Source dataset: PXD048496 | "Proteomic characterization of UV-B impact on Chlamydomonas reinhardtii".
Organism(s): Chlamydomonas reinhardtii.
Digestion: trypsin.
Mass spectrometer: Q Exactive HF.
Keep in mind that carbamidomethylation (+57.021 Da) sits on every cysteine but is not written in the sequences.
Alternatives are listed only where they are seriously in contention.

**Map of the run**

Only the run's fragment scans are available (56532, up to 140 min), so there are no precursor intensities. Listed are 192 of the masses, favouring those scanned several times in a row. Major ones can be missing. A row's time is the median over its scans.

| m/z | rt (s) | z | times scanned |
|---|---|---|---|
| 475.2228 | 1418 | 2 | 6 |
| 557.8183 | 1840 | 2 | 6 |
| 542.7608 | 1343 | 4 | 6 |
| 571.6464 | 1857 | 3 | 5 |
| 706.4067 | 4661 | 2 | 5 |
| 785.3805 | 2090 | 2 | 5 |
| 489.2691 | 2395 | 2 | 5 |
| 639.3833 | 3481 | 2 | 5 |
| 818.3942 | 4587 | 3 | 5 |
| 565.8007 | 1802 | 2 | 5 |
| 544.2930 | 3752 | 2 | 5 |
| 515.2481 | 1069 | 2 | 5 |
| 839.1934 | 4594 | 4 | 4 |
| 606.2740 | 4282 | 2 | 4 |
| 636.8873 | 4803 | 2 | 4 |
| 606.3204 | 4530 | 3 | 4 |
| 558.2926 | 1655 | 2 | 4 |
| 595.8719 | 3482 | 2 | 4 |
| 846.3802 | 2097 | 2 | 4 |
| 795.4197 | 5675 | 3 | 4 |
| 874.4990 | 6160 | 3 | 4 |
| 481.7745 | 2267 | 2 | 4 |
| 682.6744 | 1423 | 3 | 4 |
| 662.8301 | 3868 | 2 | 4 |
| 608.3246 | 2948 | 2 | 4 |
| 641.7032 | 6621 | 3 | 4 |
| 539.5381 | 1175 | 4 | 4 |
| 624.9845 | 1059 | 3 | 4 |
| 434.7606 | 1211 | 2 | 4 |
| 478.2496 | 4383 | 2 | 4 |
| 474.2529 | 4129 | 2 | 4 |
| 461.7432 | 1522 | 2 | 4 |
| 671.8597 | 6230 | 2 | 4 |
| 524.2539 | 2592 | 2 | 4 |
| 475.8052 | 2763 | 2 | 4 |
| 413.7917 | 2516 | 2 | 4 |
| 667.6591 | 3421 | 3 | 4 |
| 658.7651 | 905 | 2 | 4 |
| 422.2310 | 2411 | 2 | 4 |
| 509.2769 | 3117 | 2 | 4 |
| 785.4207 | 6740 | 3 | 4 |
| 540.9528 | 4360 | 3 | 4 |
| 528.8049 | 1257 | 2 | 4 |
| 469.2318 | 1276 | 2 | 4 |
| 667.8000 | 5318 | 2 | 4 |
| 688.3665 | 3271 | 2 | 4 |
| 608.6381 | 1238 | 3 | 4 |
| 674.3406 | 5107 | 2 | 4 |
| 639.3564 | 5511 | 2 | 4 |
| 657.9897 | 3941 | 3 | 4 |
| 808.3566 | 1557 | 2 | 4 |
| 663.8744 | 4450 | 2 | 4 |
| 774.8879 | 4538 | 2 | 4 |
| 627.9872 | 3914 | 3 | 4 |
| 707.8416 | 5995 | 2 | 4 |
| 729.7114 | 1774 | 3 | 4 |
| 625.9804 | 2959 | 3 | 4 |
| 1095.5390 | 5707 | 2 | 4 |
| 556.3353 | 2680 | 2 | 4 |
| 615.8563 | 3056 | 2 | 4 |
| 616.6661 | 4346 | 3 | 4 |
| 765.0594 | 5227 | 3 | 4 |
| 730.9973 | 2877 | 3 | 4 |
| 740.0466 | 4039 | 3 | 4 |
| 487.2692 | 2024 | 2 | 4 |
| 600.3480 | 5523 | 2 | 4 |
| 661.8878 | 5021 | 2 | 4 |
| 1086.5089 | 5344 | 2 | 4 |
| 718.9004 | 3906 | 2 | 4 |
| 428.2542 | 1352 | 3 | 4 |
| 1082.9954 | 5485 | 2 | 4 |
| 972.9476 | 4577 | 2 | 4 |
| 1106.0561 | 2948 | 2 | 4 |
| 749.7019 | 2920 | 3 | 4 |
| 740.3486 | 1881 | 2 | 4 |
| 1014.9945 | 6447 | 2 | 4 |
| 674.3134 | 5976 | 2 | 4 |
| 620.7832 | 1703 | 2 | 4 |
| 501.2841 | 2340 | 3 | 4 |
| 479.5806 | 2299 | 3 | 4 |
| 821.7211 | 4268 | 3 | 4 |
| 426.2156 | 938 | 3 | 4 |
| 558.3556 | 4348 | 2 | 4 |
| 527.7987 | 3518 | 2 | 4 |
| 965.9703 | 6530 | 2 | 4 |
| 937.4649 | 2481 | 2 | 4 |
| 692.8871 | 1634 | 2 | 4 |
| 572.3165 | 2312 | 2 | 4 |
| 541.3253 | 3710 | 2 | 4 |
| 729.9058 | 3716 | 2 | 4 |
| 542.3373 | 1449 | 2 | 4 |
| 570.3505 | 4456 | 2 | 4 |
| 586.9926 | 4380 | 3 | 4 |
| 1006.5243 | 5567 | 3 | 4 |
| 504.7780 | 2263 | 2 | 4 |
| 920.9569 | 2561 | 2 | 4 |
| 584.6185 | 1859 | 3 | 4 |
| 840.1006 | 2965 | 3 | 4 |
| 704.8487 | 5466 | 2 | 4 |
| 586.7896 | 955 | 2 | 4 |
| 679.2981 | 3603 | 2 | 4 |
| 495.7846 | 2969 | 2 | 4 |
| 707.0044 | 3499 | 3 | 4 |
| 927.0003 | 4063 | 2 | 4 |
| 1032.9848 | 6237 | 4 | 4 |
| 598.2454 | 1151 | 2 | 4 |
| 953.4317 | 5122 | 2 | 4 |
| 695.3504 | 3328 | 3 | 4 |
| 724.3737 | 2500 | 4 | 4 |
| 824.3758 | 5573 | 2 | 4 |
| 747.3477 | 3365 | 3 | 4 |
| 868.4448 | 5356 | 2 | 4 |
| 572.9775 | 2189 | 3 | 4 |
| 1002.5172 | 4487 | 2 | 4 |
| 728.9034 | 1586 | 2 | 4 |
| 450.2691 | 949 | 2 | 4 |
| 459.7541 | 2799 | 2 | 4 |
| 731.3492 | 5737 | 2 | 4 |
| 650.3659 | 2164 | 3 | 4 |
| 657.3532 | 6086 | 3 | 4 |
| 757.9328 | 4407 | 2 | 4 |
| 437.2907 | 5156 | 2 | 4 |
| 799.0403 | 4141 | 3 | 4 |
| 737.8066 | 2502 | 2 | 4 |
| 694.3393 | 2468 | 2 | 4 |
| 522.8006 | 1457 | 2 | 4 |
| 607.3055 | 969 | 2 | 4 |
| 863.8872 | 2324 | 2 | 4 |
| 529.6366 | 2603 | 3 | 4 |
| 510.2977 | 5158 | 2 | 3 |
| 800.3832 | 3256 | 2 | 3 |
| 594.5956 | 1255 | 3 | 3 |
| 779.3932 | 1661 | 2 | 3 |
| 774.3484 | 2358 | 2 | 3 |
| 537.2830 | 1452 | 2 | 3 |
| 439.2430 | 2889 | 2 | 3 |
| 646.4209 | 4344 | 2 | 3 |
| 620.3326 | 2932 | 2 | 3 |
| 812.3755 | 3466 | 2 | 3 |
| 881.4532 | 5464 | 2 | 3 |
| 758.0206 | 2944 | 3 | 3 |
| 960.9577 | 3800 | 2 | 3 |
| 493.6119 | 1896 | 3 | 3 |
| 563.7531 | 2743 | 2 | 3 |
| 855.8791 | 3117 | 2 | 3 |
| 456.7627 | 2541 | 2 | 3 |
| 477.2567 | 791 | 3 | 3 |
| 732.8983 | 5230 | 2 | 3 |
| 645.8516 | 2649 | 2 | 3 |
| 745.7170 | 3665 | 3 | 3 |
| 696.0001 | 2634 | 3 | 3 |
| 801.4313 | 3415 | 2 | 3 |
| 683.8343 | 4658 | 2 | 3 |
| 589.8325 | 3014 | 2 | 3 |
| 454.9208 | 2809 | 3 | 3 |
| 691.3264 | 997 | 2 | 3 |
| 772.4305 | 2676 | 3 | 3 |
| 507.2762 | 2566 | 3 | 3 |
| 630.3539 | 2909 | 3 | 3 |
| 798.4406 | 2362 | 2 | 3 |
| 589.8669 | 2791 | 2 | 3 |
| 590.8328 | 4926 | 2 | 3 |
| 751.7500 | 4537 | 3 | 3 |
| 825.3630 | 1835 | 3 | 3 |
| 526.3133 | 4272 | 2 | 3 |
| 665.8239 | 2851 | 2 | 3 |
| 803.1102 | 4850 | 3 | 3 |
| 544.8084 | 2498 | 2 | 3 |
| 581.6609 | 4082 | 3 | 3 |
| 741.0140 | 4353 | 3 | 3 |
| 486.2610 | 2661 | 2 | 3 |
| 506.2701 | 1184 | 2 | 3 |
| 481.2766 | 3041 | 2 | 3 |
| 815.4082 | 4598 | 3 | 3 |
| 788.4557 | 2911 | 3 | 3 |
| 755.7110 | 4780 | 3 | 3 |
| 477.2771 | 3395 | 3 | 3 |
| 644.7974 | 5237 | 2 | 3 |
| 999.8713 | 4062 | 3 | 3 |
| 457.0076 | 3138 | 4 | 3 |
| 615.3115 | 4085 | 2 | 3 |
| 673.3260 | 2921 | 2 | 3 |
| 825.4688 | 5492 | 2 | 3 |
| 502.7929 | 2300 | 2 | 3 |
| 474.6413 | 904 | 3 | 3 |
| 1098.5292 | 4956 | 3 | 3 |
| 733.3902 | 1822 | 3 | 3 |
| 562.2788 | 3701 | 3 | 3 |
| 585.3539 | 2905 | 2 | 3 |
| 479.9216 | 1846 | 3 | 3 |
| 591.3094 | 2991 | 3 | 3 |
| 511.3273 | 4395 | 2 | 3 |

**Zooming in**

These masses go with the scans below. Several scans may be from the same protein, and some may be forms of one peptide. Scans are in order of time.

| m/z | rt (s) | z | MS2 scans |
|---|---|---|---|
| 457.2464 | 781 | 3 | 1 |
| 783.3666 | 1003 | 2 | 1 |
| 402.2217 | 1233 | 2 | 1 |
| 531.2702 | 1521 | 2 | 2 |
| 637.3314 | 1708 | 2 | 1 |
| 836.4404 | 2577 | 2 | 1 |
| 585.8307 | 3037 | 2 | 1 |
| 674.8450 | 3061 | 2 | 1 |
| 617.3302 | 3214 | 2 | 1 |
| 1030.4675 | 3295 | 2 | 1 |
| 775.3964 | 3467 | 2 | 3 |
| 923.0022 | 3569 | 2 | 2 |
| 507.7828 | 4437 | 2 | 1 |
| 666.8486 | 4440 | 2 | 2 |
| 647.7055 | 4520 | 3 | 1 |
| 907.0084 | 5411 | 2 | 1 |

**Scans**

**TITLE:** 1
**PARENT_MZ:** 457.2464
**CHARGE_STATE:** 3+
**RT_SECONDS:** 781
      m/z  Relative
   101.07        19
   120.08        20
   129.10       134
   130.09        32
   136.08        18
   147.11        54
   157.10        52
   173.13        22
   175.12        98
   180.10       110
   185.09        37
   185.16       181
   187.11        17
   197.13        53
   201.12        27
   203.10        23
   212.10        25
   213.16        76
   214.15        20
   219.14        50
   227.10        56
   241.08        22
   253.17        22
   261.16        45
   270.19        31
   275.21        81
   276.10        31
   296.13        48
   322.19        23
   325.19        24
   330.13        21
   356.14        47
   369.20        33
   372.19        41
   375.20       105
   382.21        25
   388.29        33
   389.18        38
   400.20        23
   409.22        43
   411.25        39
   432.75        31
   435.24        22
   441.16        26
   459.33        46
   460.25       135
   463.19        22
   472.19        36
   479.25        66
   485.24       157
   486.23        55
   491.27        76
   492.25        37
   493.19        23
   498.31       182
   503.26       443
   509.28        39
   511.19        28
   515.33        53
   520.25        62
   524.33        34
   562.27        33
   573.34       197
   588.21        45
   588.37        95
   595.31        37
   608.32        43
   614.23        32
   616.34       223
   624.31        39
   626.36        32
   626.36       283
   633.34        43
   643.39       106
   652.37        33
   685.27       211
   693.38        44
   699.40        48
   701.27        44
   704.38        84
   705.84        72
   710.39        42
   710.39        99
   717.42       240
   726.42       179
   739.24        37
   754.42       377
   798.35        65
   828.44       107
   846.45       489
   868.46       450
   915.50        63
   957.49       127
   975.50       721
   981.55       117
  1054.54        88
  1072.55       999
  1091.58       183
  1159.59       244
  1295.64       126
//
Fragment annotation:
y8: 868.46
y5: 573.34
b4-NH3: 485.24
y4: 460.25
y1-H2O: 129.10
y9: 981.55
y6: 710.39
y1: 147.11
b2-CH4SO: 197.13
y2: 261.16
y6-NH3: 693.38
y3-NH3: 372.19
b3: 389.18
y1-NH3: 130.09
b3-CH4SO: 325.19
imm Q: 101.07
Leading candidate: IM[Oxidation]QISAHLAQNK (prob. 0.99)
Further peaks fit a co-eluting peptide: LRVEQQIQAER, 3+, precursor 457.26. Ions: y1 175.12, b2 270.19, y3 375.20, b4 498.31, y4 503.26, y5 616.34, b5 626.36, b6 754.42

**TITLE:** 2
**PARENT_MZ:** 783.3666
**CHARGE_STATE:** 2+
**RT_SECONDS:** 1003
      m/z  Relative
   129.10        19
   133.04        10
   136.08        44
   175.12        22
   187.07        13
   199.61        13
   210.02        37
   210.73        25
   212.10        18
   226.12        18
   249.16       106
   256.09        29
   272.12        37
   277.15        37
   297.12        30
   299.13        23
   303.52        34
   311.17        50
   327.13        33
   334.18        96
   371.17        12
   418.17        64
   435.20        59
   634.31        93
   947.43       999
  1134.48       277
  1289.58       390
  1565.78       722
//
Fragment annotation:
y8: 947.43
y12: 1289.58
a2: 249.16
b3: 334.18
y3-NH3: 418.17
y3: 435.20
imm Y: 136.08
b2: 277.15
internal GVD: 272.12
y1-H2O: 129.10
internal DA: 187.07
imm C(cam): 133.04
Leading candidate: LYGVDAPESAQQCK (prob. 0.90)

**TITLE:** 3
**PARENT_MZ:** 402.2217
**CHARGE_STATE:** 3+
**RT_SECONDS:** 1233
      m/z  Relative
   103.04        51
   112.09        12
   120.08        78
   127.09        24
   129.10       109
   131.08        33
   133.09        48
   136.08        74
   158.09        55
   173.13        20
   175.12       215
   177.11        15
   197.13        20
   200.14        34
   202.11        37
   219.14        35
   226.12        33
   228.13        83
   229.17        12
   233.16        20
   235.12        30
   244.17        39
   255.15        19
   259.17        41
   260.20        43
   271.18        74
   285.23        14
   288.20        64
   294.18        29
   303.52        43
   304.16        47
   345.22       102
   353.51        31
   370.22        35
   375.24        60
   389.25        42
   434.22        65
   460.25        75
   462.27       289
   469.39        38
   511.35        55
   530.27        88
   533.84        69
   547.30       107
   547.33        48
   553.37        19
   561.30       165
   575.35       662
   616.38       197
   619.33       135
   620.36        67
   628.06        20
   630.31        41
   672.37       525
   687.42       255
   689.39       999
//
Fragment annotation: -
Leading candidate: unassigned

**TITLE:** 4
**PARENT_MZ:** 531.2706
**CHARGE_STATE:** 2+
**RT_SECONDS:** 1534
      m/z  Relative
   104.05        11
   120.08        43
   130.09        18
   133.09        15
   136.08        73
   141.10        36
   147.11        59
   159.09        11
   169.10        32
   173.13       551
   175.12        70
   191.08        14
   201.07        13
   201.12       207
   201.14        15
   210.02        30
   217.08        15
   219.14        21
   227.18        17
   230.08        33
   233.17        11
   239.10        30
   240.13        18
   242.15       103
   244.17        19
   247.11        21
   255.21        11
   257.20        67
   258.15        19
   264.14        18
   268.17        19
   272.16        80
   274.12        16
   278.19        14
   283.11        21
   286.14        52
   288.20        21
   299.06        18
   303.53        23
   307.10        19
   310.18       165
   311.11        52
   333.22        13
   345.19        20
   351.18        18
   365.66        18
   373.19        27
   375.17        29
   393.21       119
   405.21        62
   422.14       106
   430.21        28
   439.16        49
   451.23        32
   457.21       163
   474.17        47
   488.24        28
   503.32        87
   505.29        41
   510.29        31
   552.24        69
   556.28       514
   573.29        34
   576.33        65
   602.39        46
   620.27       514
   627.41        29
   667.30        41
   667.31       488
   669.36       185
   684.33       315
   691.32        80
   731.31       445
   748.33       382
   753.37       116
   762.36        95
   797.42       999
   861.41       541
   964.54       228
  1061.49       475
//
Fragment annotation:
y6-CH4SO: 797.42
a2: 173.13
y6: 861.41
y4-CH4SO: 556.28
y4: 620.27
y5-NH3: 731.31
y5: 748.33
y5-CH4SO: 684.33
b2: 201.12
y2: 310.18
y3: 457.21
y3-CH4SO: 393.21
imm Y: 136.08
internal LQYM[Oxidation]: 552.24
internal LQY: 405.21
y1: 147.11
internal QYM[Oxidation]: 439.16
internal YM[Oxidation]Y: 474.17
y1-NH3: 130.09
imm M: 104.05
Leading candidate: SLLQYM[Oxidation]YK (prob. 0.99)

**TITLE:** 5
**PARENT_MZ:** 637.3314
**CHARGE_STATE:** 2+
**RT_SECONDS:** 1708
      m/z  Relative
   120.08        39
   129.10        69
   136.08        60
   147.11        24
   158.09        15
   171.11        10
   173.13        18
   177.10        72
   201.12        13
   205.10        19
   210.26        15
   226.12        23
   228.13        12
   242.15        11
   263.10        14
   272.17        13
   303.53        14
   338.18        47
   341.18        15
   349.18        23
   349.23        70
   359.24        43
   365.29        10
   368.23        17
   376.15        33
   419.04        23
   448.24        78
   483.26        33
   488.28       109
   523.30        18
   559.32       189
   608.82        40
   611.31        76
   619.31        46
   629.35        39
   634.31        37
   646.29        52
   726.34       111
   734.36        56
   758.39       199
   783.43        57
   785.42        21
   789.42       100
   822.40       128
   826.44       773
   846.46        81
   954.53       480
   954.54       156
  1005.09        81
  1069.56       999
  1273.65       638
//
Fragment annotation:
y10: 1069.56
y8: 826.44
prec: 1273.65
y5: 559.32
y9: 954.54
y4: 488.28
a2: 177.10
y3: 359.24
y11^2: 608.82
imm F: 120.08
internal KD[Dehydrated]: 226.12
b2: 205.10
y1-NH3: 158.09
internal FD: 263.10
internal GLA: 242.15
internal GL: 171.11
Leading candidate: GFDKD[Dehydrated]GLAEALR (prob. 0.85)

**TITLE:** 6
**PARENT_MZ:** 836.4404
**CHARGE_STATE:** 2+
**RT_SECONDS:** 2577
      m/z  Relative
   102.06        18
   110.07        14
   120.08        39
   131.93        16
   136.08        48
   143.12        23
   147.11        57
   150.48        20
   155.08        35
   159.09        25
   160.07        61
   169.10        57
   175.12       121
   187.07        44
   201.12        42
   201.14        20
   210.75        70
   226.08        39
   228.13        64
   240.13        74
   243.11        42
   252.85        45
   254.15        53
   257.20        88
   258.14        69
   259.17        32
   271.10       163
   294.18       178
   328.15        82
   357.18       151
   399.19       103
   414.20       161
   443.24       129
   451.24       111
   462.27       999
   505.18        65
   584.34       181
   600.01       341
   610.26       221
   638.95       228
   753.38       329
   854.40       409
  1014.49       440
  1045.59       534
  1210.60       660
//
Fragment annotation: -
Leading candidate: unknown

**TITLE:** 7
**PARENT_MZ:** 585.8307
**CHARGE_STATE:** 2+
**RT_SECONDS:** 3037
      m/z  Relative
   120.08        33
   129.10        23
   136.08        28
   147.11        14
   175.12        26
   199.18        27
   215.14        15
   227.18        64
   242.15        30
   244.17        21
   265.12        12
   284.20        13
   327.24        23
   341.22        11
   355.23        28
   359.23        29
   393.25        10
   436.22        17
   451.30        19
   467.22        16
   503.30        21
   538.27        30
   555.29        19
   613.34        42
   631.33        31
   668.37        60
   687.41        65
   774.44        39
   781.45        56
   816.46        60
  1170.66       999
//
Fragment annotation:
prec: 1170.66
y6: 687.41
y7: 816.46
b6: 668.37
b7: 781.45
b5-NH3: 538.27
y1: 175.12
y4: 503.30
b5: 555.29
b4-NH3: 467.22
Leading candidate: [Formyl]-RGLEAILSQR (prob. 0.85)

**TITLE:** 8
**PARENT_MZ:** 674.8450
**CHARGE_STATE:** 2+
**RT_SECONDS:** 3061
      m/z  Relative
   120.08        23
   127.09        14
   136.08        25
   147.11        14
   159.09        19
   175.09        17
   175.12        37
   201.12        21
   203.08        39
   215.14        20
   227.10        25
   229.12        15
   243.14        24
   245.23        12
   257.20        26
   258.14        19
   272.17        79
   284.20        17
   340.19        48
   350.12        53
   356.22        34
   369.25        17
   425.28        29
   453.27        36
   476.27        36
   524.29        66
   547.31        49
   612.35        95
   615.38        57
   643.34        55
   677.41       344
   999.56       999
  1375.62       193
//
Fragment annotation:
y9: 999.56
b3: 350.12
y5: 547.31
internal PEL: 340.19
b2: 203.08
internal PELL: 453.27
y4: 476.27
internal ELL: 356.22
internal PE: 227.10
internal EL: 243.14
internal SI: 201.12
internal EL-CO: 215.14
y2-H2O: 258.14
a2: 175.09
y1: 147.11
Leading candidate: AMM[Oxidation]PELLASIEK (prob. 0.90)

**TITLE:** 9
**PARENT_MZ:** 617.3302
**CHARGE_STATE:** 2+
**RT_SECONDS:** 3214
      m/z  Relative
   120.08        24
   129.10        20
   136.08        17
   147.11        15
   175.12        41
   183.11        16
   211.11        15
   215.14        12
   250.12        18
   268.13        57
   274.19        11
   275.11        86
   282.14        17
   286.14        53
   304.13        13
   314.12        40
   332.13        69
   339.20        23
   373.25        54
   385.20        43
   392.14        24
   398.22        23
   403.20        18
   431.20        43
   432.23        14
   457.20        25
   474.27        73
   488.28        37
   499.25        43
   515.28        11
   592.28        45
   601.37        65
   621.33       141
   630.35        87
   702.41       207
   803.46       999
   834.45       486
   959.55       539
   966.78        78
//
Fragment annotation:
y7: 803.46
y9: 959.55
y6: 702.41
b2: 275.11
b3: 332.13
b3-CH4SO: 268.13
y3: 373.25
b4: 431.20
y1: 175.12
b3-H2O: 314.12
y4: 488.28
a4: 403.20
b2-CH4SO: 211.11
a3: 304.13
internal TL: 215.14
y2: 274.19
Leading candidate: [Formyl]-VM[Oxidation]GVTTLDVVR (prob. 0.85)

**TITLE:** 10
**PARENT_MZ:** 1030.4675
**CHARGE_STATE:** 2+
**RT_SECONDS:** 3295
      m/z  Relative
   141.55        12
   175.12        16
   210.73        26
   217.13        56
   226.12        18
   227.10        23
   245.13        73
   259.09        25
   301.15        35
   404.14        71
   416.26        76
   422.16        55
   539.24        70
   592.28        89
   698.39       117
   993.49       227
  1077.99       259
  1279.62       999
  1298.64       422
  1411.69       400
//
Fragment annotation:
y11: 1279.62
y8: 993.49
y3: 416.26
b3-H2O: 404.14
b3: 422.16
internal QTA: 301.15
internal EE: 259.09
y1: 175.12
Leading candidate: EYEEVMGQTADLYDLQR (prob. 0.90)

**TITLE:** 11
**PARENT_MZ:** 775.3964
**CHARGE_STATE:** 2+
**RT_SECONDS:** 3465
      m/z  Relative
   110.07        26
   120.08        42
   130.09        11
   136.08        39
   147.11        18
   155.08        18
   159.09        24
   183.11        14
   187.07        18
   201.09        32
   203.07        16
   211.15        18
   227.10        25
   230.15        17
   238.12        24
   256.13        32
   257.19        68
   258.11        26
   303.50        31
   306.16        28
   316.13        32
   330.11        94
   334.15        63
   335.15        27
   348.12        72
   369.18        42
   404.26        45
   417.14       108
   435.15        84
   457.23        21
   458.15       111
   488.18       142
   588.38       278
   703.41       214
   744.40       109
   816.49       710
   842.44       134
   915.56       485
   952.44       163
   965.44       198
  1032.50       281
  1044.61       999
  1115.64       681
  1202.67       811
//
Fragment annotation:
y9: 1044.61
y11: 1202.67
y7: 816.49
y10: 1115.64
y8: 915.56
y5: 588.38
y6: 703.41
b5-H2O: 488.18
b4-H2O: 417.14
b3-H2O: 330.11
b4: 435.15
b3: 348.12
y3: 404.26
b2: 201.09
internal EVLD: 457.23
internal DA: 187.07
internal TK: 230.15
Leading candidate: [Formyl]-ATM[Oxidation]SAEVLDALTKR (prob. 0.85)

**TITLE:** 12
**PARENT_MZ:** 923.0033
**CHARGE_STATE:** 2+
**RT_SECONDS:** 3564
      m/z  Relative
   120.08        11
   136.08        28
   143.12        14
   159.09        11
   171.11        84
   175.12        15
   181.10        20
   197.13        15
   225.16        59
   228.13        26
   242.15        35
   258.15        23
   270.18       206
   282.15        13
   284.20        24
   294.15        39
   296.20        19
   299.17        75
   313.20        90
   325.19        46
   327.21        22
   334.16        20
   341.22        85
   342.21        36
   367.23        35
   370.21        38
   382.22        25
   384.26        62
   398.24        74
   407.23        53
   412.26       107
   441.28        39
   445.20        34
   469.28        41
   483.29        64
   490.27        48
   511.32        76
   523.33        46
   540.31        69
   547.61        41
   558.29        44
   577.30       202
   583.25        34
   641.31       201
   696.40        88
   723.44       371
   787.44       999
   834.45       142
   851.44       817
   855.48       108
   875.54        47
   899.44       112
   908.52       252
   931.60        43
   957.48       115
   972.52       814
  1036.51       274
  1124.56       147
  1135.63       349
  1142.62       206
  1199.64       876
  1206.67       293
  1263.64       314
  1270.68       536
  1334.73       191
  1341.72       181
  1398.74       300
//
Fragment annotation:
y7-CH4SO: 787.44
y12-CH4SO: 1199.64
y7: 851.44
y9-CH4SO: 972.52
y13-CH4SO: 1270.68
y12: 1263.64
y15-CH4SO: 1398.74
y9: 1036.51
b3: 270.18
y11-CH4SO: 1142.62
y5-CH4SO: 577.30
y5: 641.31
y14-CH4SO: 1341.72
b9: 696.40
internal AVLG: 341.22
b2: 171.11
b6: 511.32
internal IGQ: 299.17
y3: 407.23
y4-CH4SO: 490.27
internal PLSM[Oxidation]L: 558.29
y2: 294.15
internal LGA: 242.15
internal GGI: 228.13
internal AVL: 284.20
a2: 143.12
Leading candidate: VAVLGAAGGIGQPLSM[Oxidation]LM[Oxidation]K (prob. 0.99)

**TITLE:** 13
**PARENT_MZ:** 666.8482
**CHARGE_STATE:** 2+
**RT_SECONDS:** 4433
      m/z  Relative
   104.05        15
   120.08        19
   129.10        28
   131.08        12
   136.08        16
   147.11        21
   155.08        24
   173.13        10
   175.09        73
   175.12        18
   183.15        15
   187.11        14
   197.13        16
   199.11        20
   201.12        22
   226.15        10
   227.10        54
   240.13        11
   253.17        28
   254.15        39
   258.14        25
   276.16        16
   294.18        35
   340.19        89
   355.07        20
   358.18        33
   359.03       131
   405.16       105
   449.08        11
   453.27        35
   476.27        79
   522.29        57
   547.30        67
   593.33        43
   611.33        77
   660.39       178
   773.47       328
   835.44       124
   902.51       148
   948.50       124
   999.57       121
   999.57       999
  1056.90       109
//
Compared with scan 8, the neutral mass is about 15.99 Da lighter. The peaks in common include scan 8's y1, y4, y5 and y9.
Fragment annotation:
y9: 999.57
y7: 773.47
y6: 660.39
y8: 902.51
internal PEL: 340.19
y4: 476.27
a2: 175.09
y5: 547.30
internal PE: 227.10
internal PELL: 453.27
y1-H2O: 129.10
y2-H2O: 258.14
internal SI: 201.12
y1: 147.11
internal PE-CO: 199.11
y2: 276.16
imm M: 104.05
internal SI-CO: 173.13
Leading candidate: AMMPELLASIEK (prob. 0.99)

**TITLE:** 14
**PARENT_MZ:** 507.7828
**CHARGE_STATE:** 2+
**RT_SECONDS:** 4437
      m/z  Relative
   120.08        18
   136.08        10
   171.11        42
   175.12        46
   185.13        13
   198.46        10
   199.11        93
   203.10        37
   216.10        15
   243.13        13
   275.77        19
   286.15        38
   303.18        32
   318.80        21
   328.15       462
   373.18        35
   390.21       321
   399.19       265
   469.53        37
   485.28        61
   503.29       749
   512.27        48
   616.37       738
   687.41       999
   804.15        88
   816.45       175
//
Relative to scan 7, the neutral mass is about 156.10 Da lighter. Recurring here: scan 7's y1, y4, y6 and y7. Shifted by that mass: scan 7's b5 to 399.19 (b4 here), b6 to 512.27 (b5 here).
Fragment annotation:
y6: 687.41
y4: 503.29
y5: 616.37
b3: 328.15
y3: 390.21
b4: 399.19
y7: 816.45
b2: 199.11
y4-H2O: 485.28
b5: 512.27
y1: 175.12
a2: 171.11
y2-NH3: 286.15
y3-NH3: 373.18
y2: 303.18
internal SQ: 216.10
internal AI: 185.13
internal LE: 243.13
Leading candidate: [Formyl]-GLEAILSQR (prob. 0.90)

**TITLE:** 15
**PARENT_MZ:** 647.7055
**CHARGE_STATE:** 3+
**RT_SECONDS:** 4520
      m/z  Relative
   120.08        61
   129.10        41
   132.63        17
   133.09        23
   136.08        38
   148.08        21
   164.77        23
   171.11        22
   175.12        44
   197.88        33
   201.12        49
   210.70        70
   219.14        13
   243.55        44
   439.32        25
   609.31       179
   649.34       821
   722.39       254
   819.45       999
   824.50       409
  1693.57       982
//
Fragment annotation:
y7: 819.45
b10: 824.50
y6: 722.39
y5: 609.31
internal LS: 201.12
y1-H2O: 129.10
internal VA: 171.11
Leading candidate: KVAVLGAAGGIGQPLSMLMK (prob. 0.60)

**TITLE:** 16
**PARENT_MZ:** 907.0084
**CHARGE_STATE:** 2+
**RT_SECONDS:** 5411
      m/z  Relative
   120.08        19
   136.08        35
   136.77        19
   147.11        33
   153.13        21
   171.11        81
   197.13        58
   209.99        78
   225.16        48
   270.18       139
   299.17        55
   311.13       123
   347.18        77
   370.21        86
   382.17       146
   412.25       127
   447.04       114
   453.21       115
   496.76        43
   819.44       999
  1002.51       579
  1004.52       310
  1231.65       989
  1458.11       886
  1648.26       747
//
Compared with scan 12, this peptide measures about 31.99 Da lighter. Recurring here: scan 12's b2 and b3. Shifted by that mass: that scan's y7 to 819.44, y9 to 1004.52, y12 to 1231.65.
Fragment annotation:
y7: 819.44
y12: 1231.65
y9: 1004.52
b3: 270.18
b2: 171.11
internal IGQ: 299.17
y1: 147.11
Leading candidate: VAVLGAAGGIGQPLSMLMK (prob. 0.90)

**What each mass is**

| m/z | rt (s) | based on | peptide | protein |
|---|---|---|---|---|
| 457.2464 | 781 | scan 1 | IM[Oxidation]QISAHLAQNK | 30S ribosomal protein S15 (A8HWZ8) |
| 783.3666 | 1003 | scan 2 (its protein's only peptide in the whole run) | LYGVDAPESAQQCK | TNase-like domain-containing protein (A0A2K3E7W0) (rests on one peptide) |
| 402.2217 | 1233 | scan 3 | no label | - |
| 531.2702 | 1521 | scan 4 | SLLQYM[Oxidation]YK | 30S ribosomal protein S15 (A8HWZ8) |
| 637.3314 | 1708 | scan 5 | GFDKD[Dehydrated]GLAEALR | Malate dehydrogenase, mitochondrial (Q42686) |
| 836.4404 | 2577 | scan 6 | no label | - |
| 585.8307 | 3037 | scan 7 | [Formyl]-RGLEAILSQR | 30S ribosomal protein S15 (A8HWZ8) |
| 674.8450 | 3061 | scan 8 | AMM[Oxidation]PELLASIEK | Malate dehydrogenase, mitochondrial (Q42686) |
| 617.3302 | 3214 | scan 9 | [Formyl]-VM[Oxidation]GVTTLDVVR | Malate dehydrogenase, mitochondrial (Q42686) |
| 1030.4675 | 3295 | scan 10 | EYEEVMGQTADLYDLQR | Uncharacterized protein (A8IZ88) |
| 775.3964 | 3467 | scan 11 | [Formyl]-ATM[Oxidation]SAEVLDALTKR | Malate dehydrogenase, mitochondrial (Q42686) |
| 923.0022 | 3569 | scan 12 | VAVLGAAGGIGQPLSM[Oxidation]LM[Oxidation]K | Malate dehydrogenase, mitochondrial (Q42686) |
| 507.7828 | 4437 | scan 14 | [Formyl]-GLEAILSQR | 30S ribosomal protein S15 (A8HWZ8) |
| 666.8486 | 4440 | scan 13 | AMMPELLASIEK | Malate dehydrogenase, mitochondrial (Q42686) |
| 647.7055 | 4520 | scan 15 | KVAVLGAAGGIGQPLSMLMK (uncertain) | Malate dehydrogenase, mitochondrial (Q42686), if the peptide is right |
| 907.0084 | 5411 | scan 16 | VAVLGAAGGIGQPLSMLMK | Malate dehydrogenase, mitochondrial (Q42686) |

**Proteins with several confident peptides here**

- Scans 1, 4, 7 and 14: 4 peptides of 30S ribosomal protein S15 (CHLRE_06g264300v5, A8HWZ8). These scans cover residues 71-82, 89-98 and 100-107 of its 141 residues.
- Scans 5, 8, 9, 11, 12, 13 and 16: 5 peptides of Malate dehydrogenase, mitochondrial (Q42686). These scans cover residues 65-83, 117-128, 203-213, 253-266 and 354-365 of its 373 residues. Scan 15 may belong here too.